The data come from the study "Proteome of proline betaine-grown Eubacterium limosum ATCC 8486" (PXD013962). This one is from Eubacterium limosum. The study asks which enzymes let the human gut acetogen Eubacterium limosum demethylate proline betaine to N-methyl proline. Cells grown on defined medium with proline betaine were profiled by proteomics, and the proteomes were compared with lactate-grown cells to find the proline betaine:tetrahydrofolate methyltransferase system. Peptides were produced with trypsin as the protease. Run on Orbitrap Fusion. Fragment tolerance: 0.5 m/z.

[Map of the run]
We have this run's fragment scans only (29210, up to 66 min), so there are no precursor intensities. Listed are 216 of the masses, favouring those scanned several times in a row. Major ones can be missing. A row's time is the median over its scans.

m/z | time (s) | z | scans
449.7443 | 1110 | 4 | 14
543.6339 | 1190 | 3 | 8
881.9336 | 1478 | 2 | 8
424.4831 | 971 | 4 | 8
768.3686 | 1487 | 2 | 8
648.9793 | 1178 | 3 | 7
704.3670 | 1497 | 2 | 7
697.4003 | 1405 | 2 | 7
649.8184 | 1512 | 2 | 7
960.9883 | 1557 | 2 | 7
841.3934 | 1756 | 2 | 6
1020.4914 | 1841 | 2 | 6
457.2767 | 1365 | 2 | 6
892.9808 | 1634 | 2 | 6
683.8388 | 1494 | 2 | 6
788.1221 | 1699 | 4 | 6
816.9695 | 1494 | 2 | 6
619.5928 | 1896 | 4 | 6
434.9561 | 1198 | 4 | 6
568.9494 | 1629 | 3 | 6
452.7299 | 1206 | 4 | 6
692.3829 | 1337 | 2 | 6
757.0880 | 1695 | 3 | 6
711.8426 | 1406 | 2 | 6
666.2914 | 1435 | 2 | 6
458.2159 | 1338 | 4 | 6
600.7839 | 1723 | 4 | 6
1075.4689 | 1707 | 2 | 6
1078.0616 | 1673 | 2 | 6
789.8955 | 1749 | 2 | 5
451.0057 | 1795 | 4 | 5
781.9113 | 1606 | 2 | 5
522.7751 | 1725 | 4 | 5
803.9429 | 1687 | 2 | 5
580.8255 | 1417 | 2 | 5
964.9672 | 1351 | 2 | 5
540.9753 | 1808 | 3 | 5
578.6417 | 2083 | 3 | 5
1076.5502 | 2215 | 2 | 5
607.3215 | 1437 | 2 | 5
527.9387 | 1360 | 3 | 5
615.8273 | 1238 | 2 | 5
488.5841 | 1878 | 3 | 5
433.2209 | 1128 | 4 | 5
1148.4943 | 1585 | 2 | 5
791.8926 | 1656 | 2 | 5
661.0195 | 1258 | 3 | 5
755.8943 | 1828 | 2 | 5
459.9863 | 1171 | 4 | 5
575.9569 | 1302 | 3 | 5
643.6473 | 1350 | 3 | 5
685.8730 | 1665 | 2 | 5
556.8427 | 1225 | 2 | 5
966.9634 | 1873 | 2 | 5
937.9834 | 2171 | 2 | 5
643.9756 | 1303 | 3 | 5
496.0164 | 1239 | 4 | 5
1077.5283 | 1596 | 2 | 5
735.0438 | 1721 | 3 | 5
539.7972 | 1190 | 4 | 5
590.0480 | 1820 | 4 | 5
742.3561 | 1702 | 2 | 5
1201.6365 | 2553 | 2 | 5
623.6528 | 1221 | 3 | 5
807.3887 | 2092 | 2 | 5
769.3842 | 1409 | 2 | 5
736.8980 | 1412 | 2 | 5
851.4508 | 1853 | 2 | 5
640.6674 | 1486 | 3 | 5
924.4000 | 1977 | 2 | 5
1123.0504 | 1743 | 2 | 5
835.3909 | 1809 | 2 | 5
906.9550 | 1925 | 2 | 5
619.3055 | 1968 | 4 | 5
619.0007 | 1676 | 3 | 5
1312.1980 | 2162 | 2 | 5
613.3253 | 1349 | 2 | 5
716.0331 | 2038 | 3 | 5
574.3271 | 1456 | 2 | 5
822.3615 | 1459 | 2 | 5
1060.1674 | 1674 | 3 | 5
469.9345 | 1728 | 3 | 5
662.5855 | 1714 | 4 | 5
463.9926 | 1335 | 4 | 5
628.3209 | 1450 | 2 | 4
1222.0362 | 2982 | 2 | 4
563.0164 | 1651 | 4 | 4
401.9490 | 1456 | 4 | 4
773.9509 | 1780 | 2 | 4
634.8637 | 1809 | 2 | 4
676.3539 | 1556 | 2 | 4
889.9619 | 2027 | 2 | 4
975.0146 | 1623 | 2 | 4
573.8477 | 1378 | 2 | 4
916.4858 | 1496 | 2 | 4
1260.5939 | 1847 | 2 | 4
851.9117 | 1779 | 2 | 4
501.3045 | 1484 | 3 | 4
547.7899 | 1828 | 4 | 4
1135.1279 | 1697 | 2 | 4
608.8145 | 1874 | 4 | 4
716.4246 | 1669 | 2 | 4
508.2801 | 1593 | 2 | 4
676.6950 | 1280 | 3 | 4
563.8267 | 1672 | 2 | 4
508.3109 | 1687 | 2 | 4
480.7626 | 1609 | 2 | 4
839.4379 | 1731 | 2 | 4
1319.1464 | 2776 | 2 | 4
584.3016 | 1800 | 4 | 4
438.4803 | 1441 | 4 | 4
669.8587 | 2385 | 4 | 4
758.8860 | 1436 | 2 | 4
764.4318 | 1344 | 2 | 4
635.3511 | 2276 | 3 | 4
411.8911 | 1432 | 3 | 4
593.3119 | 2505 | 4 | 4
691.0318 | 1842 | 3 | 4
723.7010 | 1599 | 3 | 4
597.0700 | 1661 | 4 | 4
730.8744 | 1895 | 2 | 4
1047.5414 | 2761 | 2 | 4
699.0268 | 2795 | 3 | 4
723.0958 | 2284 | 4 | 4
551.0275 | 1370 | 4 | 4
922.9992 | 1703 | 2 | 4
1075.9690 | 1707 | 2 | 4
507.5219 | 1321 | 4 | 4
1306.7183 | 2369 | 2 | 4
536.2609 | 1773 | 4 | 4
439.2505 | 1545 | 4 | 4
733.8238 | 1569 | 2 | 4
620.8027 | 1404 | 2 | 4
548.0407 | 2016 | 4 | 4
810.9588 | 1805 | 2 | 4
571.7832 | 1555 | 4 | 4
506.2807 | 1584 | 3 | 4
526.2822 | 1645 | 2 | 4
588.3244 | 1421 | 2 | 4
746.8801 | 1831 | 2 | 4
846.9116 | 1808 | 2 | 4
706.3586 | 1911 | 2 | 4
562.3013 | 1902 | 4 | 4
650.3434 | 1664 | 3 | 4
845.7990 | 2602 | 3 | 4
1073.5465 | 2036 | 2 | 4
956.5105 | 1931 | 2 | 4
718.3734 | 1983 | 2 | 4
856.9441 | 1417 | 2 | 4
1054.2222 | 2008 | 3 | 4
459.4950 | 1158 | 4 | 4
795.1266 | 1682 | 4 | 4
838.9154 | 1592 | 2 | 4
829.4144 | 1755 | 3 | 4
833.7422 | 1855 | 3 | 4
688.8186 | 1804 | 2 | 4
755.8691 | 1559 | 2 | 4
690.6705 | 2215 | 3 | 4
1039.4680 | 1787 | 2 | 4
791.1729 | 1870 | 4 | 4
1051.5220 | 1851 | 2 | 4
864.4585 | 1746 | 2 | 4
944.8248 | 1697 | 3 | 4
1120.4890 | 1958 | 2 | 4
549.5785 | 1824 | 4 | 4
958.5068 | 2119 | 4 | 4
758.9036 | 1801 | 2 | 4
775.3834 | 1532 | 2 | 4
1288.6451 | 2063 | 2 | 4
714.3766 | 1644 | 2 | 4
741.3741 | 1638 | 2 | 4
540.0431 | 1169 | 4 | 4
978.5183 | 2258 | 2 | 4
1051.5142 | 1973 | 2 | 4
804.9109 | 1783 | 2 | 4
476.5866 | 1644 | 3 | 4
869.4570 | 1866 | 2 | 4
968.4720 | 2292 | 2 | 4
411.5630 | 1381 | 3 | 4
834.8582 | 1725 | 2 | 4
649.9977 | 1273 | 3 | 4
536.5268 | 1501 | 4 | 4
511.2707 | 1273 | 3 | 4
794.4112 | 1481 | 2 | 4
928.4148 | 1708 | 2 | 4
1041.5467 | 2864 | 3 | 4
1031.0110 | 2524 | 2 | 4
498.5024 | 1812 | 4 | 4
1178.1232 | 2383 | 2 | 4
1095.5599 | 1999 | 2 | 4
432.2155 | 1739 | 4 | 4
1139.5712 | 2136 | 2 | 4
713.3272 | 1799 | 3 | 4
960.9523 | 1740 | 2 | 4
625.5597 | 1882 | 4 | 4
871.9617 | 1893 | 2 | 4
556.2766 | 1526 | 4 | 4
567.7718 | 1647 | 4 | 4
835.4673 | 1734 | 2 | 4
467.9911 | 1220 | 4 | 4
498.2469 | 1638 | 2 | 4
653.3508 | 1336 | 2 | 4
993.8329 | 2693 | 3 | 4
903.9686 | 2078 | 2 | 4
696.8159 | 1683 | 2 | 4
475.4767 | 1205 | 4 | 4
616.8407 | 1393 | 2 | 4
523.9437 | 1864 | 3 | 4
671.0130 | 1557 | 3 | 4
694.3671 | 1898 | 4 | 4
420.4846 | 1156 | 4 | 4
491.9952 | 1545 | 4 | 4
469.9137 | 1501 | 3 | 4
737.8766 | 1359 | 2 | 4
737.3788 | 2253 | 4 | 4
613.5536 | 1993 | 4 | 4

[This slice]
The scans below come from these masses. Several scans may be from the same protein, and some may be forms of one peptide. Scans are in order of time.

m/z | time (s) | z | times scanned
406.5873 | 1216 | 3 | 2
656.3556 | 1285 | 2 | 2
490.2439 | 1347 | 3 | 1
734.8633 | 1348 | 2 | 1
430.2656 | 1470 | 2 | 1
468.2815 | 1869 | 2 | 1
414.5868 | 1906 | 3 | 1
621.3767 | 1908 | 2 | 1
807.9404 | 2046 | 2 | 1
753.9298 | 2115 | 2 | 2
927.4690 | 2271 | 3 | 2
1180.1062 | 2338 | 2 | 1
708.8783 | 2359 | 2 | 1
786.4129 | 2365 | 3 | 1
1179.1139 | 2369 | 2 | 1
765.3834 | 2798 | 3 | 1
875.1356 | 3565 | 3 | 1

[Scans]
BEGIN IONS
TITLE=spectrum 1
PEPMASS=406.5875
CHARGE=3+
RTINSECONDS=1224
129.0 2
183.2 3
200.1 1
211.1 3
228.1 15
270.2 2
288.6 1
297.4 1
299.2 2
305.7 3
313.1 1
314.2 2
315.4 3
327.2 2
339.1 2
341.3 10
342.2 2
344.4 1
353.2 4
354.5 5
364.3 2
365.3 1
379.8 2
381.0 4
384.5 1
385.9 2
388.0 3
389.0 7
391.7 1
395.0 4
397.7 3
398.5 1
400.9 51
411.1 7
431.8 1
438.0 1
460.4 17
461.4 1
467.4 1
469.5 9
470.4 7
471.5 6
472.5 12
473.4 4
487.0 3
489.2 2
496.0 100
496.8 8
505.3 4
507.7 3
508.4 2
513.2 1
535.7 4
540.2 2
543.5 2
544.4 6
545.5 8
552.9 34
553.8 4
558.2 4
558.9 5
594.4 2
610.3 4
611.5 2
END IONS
Best hit: LNAVLLHRPGK, probability 99%
From: Arginine deiminase (arcA, A0AAC9W1L8)
Matched peaks:
b2+: 228.1
b3+: 299.2
precursor-H2O+++: 400.9
y8++: 460.4
y9++: 496.0
y10++: 552.9

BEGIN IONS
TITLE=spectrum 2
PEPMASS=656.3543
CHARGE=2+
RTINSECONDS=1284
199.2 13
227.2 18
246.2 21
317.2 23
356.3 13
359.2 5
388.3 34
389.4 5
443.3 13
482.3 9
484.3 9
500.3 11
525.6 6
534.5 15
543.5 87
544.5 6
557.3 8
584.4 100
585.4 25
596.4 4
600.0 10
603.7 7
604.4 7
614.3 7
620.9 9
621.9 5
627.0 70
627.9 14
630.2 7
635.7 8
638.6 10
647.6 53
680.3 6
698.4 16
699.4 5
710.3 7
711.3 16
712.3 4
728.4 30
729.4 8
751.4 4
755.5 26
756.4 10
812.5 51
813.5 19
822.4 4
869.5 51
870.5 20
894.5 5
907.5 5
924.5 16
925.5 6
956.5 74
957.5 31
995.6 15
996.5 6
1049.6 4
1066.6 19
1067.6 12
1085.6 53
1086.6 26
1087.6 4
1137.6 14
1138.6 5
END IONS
Best hit: LIESGGGNPVAAAR, probability 99%
From: Arginine deiminase (arcA, A0AAC9W1L8)
Matched peaks:
a2+: 199.2
b2+: 227.2
y2+: 246.2
y3+: 317.2
b3+: 356.3
y4+: 388.3
y4+ isotope: 389.4
b4+: 443.3
b5-H2O+: 482.3
b5+: 500.3
y12-H2O++: 534.5
y12++: 543.5
b6+: 557.3
y6+: 584.4
y6+ isotope: 585.4
b7-H2O+: 596.4
y13++: 600.0
b7+: 614.3
precursor-H2O++: 647.6
y7+: 698.4
y7+ isotope: 699.4
b8-H2O+: 710.3
b8-NH3+: 711.3
b8-NH3+ isotope: 712.3
b8+: 728.4
b8+ isotope: 729.4
y8+: 755.5
y8+ isotope: 756.4
y9+: 812.5
y9+ isotope: 813.5
y10+: 869.5
y10+ isotope: 870.5
b10-NH3+: 907.5
b10+: 924.5
b10+ isotope: 925.5
y11+: 956.5
y11+ isotope: 957.5
b11+: 995.6
b11+ isotope: 996.5
b12-NH3+: 1049.6
b12+: 1066.6
y12+: 1085.6
y12+ isotope: 1086.6
b13+: 1137.6
b13+ isotope: 1138.6

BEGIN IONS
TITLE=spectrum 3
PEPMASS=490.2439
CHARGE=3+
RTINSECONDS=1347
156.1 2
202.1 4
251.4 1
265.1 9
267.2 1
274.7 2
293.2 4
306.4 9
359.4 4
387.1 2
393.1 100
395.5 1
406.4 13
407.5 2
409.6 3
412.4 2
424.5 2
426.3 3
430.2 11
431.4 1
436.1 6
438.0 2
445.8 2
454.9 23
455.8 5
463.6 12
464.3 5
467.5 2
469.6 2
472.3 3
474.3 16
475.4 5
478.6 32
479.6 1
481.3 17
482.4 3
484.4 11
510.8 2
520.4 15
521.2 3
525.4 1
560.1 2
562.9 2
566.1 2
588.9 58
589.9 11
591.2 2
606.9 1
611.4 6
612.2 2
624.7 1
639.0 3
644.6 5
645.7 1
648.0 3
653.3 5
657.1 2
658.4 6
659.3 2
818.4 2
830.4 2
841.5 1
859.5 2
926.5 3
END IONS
Best hit: YEHIDSLHDALR, probability 99%
From: Arginine deiminase (arcA, A0AAC9W1L8)
Matched peaks:
a2+: 265.1
b2+: 293.2
y5++: 306.4
y3+: 359.4
y10+++: 393.1
y7++: 406.4
b3+: 430.2
b3+ isotope: 431.4
y8-H2O++: 454.9
y8++: 463.6
y4+: 474.3
y4+ isotope: 475.4
precursor-H2O+++: 484.4
y9++: 520.4
y10++: 588.9
b10++: 591.2
y5+: 611.4
b11-H2O++: 639.0
b11++: 648.0
y11++: 653.3
b5+: 658.4
b5+ isotope: 659.3
y8+: 926.5

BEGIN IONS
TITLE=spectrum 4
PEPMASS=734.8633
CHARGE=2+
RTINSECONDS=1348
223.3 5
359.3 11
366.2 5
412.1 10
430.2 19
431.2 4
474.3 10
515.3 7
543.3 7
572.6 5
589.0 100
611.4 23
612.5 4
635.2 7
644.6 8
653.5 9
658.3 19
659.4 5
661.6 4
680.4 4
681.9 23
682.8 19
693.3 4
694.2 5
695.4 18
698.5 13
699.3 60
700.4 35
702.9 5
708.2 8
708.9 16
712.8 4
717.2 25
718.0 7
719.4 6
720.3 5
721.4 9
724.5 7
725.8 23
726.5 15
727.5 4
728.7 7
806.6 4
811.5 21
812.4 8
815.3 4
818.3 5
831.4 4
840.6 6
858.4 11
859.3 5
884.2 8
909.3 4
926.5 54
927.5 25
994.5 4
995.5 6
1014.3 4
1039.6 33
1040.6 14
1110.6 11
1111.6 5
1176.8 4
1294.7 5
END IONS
The same neutral mass as scan 3, at another charge and at about the same time. Shared peaks include scan 3's b3+, b5+, y3+, y4+, y5+, y8+, y10++ and y11++.
Best hit: YEHIDSLHDALR, probability 99%
From: Arginine deiminase (arcA, A0AAC9W1L8)
Matched peaks:
y3+: 359.3
b3-H2O+: 412.1
b3+: 430.2
b3+ isotope: 431.2
y4+: 474.3
a4+: 515.3
b4+: 543.3
y10++: 589.0
y5+: 611.4
y5+ isotope: 612.5
y11-H2O++: 644.6
y11++: 653.5
b5+: 658.3
b5+ isotope: 659.4
y6+: 724.5
precursor-H2O++: 725.8
y7+: 811.5
y7+ isotope: 812.4
b7-H2O+: 840.6
b7+: 858.4
b7+ isotope: 859.3
y8+: 926.5
y8+ isotope: 927.5
b8+: 995.5
y9+: 1039.6
y9+ isotope: 1040.6
b9+: 1110.6
b9+ isotope: 1111.6
y10+: 1176.8
b11+: 1294.7

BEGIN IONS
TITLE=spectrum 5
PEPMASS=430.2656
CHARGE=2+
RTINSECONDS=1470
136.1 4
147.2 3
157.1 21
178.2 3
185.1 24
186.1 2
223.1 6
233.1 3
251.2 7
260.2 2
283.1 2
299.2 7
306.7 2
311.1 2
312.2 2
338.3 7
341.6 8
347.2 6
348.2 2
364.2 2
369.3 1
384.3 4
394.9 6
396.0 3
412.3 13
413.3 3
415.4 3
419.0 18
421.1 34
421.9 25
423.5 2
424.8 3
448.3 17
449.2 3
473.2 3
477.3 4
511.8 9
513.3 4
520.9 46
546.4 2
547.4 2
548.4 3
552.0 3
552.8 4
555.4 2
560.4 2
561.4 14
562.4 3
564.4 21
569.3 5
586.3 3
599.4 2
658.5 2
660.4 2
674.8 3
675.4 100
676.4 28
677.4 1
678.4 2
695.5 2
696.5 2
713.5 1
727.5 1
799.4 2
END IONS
Best hit: ALNLTSIK, probability 99%
From: Arginine deiminase (arcA, A0AAC9W1L8)
Matched peaks:
y1+: 147.2
a2+: 157.1
b2+: 185.1
y2+: 260.2
b3+: 299.2
y6++: 338.3
y3+: 347.2
a4+: 384.3
b4+: 412.3
b4+ isotope: 413.3
precursor-H2O++: 421.1
y4+: 448.3
y4+ isotope: 449.2
b5+: 513.3
y5+: 561.4
y5+ isotope: 562.4
y6-NH3+: 658.5
y6+: 675.4
y6+ isotope: 676.4
b7-H2O+: 695.5

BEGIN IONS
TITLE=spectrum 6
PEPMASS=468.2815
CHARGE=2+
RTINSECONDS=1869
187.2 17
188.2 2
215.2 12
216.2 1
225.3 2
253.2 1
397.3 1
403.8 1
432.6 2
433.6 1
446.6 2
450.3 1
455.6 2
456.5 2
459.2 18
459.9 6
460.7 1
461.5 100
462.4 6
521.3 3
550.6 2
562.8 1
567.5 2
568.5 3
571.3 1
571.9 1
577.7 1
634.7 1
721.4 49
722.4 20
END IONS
Best hit: TISLFNLK, probability 99%
From: ParA family protein (PTZ04_17020, A0ABT5USL8)
Matched peaks:
a2+: 187.2
b2+: 215.2
precursor-H2O++: 459.2
y4+: 521.3
y6+: 721.4
y6+ isotope: 722.4

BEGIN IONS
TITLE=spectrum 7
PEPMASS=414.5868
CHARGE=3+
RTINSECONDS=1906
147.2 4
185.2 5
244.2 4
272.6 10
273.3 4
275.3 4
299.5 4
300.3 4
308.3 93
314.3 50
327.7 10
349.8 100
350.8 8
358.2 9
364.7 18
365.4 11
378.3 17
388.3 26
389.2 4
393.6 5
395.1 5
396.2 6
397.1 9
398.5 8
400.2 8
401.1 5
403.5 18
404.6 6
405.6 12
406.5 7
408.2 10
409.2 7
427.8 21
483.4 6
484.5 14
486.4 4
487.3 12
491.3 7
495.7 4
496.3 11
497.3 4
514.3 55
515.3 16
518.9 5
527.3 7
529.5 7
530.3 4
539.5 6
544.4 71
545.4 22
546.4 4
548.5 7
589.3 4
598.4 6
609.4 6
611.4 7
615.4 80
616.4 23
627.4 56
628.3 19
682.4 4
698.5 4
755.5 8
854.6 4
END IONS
Best hit: LAESLIAGVLQK, probability 99%
From: Arginine deiminase (arcA, A0AAC9W1L8)
Matched peaks:
y1+: 147.2
b2+: 185.2
y4++: 244.2
y5++: 272.6
y2+: 275.3
y6++: 308.3
b6++ or b3+: 314.3
b7++: 349.8
y7++: 364.7
b8++: 378.3
y3+: 388.3
y3+ isotope: 389.2
b9++: 427.8
b10++: 484.5
y4+: 487.3
b5-H2O+: 496.3
b5-H2O+ isotope: 497.3
b5+: 514.3
b5+ isotope: 515.3
y10++: 529.5
y5+: 544.4
y5+ isotope: 545.4
b11++: 548.5
y6-NH3+: 598.4
b6-H2O+: 609.4
y6+: 615.4
y6+ isotope: 616.4
b6+: 627.4
b6+ isotope: 628.3
b7+: 698.5
b8+: 755.5
b9+: 854.6

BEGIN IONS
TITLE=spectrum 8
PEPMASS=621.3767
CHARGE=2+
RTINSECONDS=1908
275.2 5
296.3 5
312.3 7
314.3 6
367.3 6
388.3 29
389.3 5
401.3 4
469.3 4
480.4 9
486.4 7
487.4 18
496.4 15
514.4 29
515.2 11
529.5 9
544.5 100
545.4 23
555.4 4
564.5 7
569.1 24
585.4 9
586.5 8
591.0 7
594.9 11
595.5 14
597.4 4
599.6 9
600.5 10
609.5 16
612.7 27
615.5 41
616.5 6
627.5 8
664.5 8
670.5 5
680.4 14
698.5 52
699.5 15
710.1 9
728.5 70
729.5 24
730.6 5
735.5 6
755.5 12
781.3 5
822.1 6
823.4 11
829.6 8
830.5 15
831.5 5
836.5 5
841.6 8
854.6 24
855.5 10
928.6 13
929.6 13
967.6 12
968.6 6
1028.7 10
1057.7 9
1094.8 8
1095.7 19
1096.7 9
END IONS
Same neutral mass as scan 7, at another charge and at about the same time. Recurring here: scan 7's b8+, b9+, y2+, y3+, y4+, y5+, y6+ and y10++.
Best hit: LAESLIAGVLQK, probability 99%
From: Arginine deiminase (arcA, A0AAC9W1L8)
Matched peaks:
y2+: 275.2
b3-H2O+: 296.3
b3+: 314.3
y3+: 388.3
y3+ isotope: 389.3
b4+: 401.3
y4-H2O+: 469.3
a5+: 486.4
y4+: 487.4
b5-H2O+: 496.4
b5+: 514.4
b5+ isotope: 515.2
y10++: 529.5
y5+: 544.5
y5+ isotope: 545.4
y6-H2O+: 597.4
b6-H2O+: 609.5
precursor-H2O++: 612.7
y6+: 615.5
y6+ isotope: 616.5
b6+: 627.5
a7+: 670.5
b7-H2O+: 680.4
b7+: 698.5
b7+ isotope: 699.5
y7+: 728.5
y7+ isotope: 729.5
b8+: 755.5
b9-H2O+: 836.5
y8+: 841.6
b9+: 854.6
b9+ isotope: 855.5
y9+: 928.6
b10+: 967.6
b10+ isotope: 968.6
y10+: 1057.7
b11+: 1095.7
b11+ isotope: 1096.7

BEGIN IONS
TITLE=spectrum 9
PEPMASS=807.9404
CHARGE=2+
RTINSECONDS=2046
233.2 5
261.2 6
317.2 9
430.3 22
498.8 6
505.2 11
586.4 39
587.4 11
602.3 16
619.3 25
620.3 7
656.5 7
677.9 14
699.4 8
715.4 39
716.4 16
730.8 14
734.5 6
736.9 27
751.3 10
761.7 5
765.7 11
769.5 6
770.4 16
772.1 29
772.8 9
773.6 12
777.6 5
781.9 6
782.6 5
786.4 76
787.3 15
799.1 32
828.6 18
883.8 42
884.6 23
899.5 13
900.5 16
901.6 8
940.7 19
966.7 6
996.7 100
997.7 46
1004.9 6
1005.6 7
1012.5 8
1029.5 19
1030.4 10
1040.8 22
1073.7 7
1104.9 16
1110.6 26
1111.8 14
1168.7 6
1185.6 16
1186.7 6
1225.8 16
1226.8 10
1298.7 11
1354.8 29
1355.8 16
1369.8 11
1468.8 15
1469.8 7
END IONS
Best hit: LFEDNPALEGVLAVK, probability 99%
From: Arginine deiminase (arcA, A0AAC9W1L8)
Matched peaks:
a2+: 233.2
b2+: 261.2
y3+: 317.2
y4+: 430.3
y10++: 498.8
b4+: 505.2
y6+: 586.4
y6+ isotope: 587.4
b5-NH3+: 602.3
b5+: 619.3
b5+ isotope: 620.3
y13++: 677.9
b6-NH3+: 699.4
y7+: 715.4
b6+: 716.4
b7-H2O+: 769.5
b7-NH3+: 770.4
precursor-H2O++: 799.1
y8+: 828.6
y9+: 899.5
b8+: 900.5
b8+ isotope: 901.6
y10+: 996.7
y10+ isotope: 997.7
b9-NH3+: 1012.5
b9+: 1029.5
b9+ isotope: 1030.4
y11+: 1110.6
y11+ isotope: 1111.8
b11-NH3+: 1168.7
b11+: 1185.6
b11+ isotope: 1186.7
y12+: 1225.8
y12+ isotope: 1226.8
b12+: 1298.7
y13+: 1354.8
y13+ isotope: 1355.8
b13+: 1369.8
b14+: 1468.8
b14+ isotope: 1469.8

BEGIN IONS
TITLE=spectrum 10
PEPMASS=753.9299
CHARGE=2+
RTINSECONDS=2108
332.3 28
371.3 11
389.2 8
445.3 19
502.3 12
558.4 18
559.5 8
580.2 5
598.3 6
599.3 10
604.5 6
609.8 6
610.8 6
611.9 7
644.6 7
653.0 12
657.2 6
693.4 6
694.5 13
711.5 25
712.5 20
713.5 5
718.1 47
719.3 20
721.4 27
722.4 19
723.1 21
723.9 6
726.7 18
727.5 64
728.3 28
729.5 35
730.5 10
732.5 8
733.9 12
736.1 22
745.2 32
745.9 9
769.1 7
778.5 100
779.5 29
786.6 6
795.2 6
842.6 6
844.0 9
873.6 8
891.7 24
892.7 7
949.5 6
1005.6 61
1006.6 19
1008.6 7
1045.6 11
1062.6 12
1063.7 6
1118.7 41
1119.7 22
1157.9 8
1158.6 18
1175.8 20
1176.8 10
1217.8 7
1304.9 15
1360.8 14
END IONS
Best hit: TTSVINLGYLLGQK, probability 99%
From: ParA family protein (PTZ04_17020, A0ABT5USL8)
Matched peaks:
y3+: 332.3
b4-H2O+: 371.3
b4+: 389.2
y4+: 445.3
b5+: 502.3
y5+: 558.4
y5+ isotope: 559.5
b6-H2O+: 598.3
b6-NH3+: 599.3
y12++: 653.0
b7-H2O+: 711.5
y6+: 721.4
b7+: 729.5
b7+ isotope: 730.5
precursor-H2O++: 745.2
y7+: 778.5
y7+ isotope: 779.5
b8+: 786.6
y8-H2O+: 873.6
y8+: 891.7
y8+ isotope: 892.7
b9+: 949.5
y9+: 1005.6
y9+ isotope: 1006.6
b10-NH3+: 1045.6
b10+: 1062.6
b10+ isotope: 1063.7
y10+: 1118.7
y10+ isotope: 1119.7
b11-NH3+: 1158.6
b11+: 1175.8
b11+ isotope: 1176.8
y11+: 1217.8
y12+: 1304.9
b13+: 1360.8

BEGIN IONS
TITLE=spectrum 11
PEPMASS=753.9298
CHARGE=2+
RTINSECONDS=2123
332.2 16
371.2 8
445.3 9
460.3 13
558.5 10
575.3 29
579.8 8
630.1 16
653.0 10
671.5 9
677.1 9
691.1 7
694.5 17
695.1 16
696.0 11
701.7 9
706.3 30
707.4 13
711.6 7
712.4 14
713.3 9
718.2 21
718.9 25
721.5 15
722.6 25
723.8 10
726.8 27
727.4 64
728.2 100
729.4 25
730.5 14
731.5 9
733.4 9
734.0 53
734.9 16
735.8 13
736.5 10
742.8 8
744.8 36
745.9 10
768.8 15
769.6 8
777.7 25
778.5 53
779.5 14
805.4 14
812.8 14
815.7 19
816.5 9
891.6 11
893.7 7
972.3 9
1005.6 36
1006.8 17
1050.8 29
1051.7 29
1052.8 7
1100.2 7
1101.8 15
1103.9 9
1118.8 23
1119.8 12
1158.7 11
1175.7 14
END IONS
Same precursor as scan 10 and at about the same time. Recurring here: scan 10's y4+, y5+, y6+, y7+, y8+, y9+, y10+ and y12++.
Best hit: TTSVINLGYLLGQK, probability 99%
From: ParA family protein (PTZ04_17020, A0ABT5USL8)
Matched peaks:
y3+: 332.2
b4-H2O+: 371.2
y4+: 445.3
y5+: 558.5
y12++: 653.0
b7-H2O+: 711.6
b7-NH3+: 712.4
y6+: 721.5
precursor-H2O++: 744.8
y7+: 778.5
y7+ isotope: 779.5
y8+: 891.6
y9+: 1005.6
y9+ isotope: 1006.8
y10+: 1118.8
y10+ isotope: 1119.8
b11-NH3+: 1158.7
b11+: 1175.7

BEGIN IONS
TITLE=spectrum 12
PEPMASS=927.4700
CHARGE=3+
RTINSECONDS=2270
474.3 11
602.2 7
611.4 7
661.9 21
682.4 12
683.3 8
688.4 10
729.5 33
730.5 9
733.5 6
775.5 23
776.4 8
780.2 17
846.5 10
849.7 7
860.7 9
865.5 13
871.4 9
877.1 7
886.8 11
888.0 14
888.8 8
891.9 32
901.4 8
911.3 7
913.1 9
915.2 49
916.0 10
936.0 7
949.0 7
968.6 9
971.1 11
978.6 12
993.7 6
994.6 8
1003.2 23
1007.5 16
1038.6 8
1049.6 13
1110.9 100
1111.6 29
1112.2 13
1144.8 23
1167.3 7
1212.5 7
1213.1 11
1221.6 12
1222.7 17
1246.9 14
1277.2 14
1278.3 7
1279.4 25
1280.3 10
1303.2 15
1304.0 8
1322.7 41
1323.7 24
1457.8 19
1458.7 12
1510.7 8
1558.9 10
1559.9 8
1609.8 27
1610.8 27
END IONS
Best hit: unidentified

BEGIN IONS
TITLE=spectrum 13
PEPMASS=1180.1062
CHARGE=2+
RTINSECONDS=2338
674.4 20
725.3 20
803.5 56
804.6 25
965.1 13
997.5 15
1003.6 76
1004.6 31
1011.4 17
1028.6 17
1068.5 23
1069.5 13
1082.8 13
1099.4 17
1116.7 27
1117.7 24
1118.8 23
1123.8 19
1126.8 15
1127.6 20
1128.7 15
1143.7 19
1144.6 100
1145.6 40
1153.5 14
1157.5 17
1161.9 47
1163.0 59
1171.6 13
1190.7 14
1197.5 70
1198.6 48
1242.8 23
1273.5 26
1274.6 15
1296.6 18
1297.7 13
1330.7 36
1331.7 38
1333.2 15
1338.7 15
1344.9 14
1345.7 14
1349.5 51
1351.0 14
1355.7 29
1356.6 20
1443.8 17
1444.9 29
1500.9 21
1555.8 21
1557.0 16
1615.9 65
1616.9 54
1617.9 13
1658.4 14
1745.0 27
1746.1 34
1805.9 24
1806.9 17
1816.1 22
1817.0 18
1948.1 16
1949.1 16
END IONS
Best hit: SNEVLAEN(+0.98)GIDVISIEASELVR isolated at M+1, probability 65%
From: Arginine deiminase (arcA, A0AAC9W1L8), if the peptide is right
Matched peaks:
y6+: 674.4
b7-H2O+: 725.3
y7+: 803.5
y7+ isotope: 804.6
y18++: 965.1
y9+: 1003.6
y9+ isotope: 1004.6
b10+: 1028.6
y10+: 1116.7
y10+ isotope: 1117.7
y12+: 1330.7
b13-NH3+: 1338.7
b13+: 1355.7
b13+ isotope: 1356.6
y13+: 1443.8
y14+: 1500.9
b15+: 1555.8
b15+ isotope: 1557.0
y15+: 1615.9
y15+ isotope: 1616.9
y16+: 1745.0
y16+ isotope: 1746.1
y17+: 1816.1
y17+ isotope: 1817.0

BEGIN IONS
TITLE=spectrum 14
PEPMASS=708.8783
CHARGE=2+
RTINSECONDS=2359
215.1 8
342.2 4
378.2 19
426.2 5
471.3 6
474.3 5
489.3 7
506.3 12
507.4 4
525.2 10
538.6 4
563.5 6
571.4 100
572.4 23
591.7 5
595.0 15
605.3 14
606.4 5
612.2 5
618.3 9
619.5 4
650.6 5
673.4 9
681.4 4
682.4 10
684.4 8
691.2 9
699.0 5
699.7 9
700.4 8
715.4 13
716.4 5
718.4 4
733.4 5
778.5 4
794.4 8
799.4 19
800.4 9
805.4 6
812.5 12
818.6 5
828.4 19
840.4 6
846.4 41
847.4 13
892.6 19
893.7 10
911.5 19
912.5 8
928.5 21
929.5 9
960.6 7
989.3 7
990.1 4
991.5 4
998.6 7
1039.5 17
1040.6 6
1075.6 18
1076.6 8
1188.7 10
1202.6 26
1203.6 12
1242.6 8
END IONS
Best hit: EVLFEDIPWLR, probability 99%
From: Arginine deiminase (arcA, A0AAC9W1L8)
Matched peaks:
b3+: 342.2
b4-H2O+: 471.3
y3+: 474.3
b4+: 489.3
y4+: 571.4
y4+ isotope: 572.4
y9++: 595.0
b5+: 618.3
b5+ isotope: 619.5
y5+: 684.4
b6-H2O+: 715.4
b6-H2O+ isotope: 716.4
b6+: 733.4
y6+: 799.4
y6+ isotope: 800.4
b7-H2O+: 828.4
b7+: 846.4
b7+ isotope: 847.4
y7-NH3+: 911.5
y7-NH3+ isotope: 912.5
y7+: 928.5
y7+ isotope: 929.5
y8+: 1075.6
y8+ isotope: 1076.6
y9+: 1188.7
b10+: 1242.6

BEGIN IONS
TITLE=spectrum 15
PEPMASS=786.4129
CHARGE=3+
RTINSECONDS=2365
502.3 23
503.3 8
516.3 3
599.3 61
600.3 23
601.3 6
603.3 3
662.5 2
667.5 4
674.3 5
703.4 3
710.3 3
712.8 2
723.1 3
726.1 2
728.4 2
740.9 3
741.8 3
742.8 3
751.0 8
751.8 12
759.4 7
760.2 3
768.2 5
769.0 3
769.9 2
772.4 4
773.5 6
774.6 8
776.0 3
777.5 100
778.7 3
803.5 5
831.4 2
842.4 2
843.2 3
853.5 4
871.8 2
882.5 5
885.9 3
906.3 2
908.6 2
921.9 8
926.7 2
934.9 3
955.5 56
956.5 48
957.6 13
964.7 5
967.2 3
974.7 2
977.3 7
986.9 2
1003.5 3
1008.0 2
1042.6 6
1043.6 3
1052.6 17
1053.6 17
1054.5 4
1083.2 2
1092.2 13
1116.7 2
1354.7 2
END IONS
Best hit: SNEVLAENGIDVISIEASELVR, probability 90%
From: Arginine deiminase (arcA, A0AAC9W1L8)
Matched peaks:
y9++: 502.3
y4+: 516.3
y11-H2O++: 599.3
y5+: 603.3
y6+: 674.3
y14++: 751.0
b15++: 777.5
y7+: 803.5
y18-H2O++: 955.5
y18++: 964.7
y9+: 1003.5
b21++: 1092.2
y10+: 1116.7
b13+: 1354.7

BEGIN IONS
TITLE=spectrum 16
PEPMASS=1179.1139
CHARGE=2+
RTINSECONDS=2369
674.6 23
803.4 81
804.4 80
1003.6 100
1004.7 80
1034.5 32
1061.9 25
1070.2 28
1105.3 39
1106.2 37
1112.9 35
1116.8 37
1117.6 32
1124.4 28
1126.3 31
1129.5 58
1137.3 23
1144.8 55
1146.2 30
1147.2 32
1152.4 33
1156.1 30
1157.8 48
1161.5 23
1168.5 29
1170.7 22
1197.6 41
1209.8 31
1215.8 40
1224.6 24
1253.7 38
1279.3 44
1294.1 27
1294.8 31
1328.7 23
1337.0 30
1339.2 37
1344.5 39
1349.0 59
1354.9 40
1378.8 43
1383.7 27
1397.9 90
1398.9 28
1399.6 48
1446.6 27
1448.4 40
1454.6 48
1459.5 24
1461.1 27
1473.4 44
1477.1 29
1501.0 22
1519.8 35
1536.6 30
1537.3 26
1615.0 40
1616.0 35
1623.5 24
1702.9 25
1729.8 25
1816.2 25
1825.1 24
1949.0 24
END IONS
The same neutral mass as scan 15, at another charge and at about the same time. Recurring here: scan 15's b13+, y6+, y7+, y9+ and y10+.
Best hit: SNEVLAENGIDVISIEASELVR, probability 90%
From: Arginine deiminase (arcA, A0AAC9W1L8)
Matched peaks:
y6+: 674.6
y7+: 803.4
y9+: 1003.6
y9+ isotope: 1004.7
y10+: 1116.8
y11+: 1215.8
b12-NH3+: 1224.6
b13-H2O+: 1337.0
b13+: 1354.9
y14+: 1501.0
y15+: 1615.0
y15+ isotope: 1616.0
b18-NH3+: 1825.1

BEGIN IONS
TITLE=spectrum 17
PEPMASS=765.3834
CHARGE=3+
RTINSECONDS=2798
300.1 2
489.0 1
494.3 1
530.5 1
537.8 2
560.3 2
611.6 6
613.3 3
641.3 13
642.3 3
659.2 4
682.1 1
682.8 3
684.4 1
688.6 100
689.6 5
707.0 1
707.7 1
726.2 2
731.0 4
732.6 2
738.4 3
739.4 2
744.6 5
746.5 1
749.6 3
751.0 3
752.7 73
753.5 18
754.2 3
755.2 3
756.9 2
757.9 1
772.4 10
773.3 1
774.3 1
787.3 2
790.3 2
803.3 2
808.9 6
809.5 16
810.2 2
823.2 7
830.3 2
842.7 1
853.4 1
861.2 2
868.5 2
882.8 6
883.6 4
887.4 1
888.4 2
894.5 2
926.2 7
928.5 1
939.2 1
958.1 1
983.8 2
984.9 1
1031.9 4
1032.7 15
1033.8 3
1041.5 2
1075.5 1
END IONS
Best hit: unassigned

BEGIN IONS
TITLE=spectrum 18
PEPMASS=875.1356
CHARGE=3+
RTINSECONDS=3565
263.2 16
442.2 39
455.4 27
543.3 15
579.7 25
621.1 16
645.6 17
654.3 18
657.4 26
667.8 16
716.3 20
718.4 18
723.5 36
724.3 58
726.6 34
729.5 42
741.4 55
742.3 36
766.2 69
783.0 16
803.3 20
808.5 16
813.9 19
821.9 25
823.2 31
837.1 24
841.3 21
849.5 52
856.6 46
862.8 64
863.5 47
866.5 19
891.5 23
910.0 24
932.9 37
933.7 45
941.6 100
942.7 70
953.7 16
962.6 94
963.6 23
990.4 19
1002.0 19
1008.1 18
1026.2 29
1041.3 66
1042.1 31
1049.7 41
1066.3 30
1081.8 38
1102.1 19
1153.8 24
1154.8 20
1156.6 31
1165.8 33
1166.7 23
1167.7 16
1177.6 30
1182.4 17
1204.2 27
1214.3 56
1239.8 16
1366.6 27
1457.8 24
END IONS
Best hit: none found

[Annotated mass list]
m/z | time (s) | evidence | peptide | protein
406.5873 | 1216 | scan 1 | LNAVLLHRPGK | arcA
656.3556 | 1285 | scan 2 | LIESGGGNPVAAAR | arcA
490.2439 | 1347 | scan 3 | YEHIDSLHDALR | arcA
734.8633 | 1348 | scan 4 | YEHIDSLHDALR | arcA
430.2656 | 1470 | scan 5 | ALNLTSIK | arcA
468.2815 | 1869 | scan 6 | TISLFNLK | ParA family protein (A0ABT5USL8)
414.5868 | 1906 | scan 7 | LAESLIAGVLQK | arcA
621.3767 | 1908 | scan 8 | LAESLIAGVLQK | arcA
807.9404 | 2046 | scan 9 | LFEDNPALEGVLAVK | arcA
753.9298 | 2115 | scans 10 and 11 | TTSVINLGYLLGQK | ParA family protein (A0ABT5USL8)
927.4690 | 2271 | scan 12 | unknown | -
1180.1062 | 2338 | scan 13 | SNEVLAEN(+0.98)GIDVISIEASELVR isolated at M+1 (uncertain) | arcA, if the peptide is right
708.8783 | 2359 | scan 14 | EVLFEDIPWLR | arcA
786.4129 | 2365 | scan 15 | SNEVLAENGIDVISIEASELVR | arcA
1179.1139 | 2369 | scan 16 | SNEVLAENGIDVISIEASELVR | arcA
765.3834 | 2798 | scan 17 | unknown | -
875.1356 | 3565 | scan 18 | unknown | -

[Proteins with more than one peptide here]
- Scans 1, 2, 3, 4, 5, 7, 8, 9, 14, 15 and 16: 8 peptides of Arginine deiminase (arcA, A0AAC9W1L8). These scans cover residues 15-25, 37-47, 118-129, 251-265, 312-323, 325-346 and 372-393 of its 411 residues. Scan 13 may belong here too.
- Scans 6, 10 and 11: 2 peptides of ParA family protein (PTZ04_17020, A0ABT5USL8). These scans cover residues 3-10 and 16-29 of its 253 residues.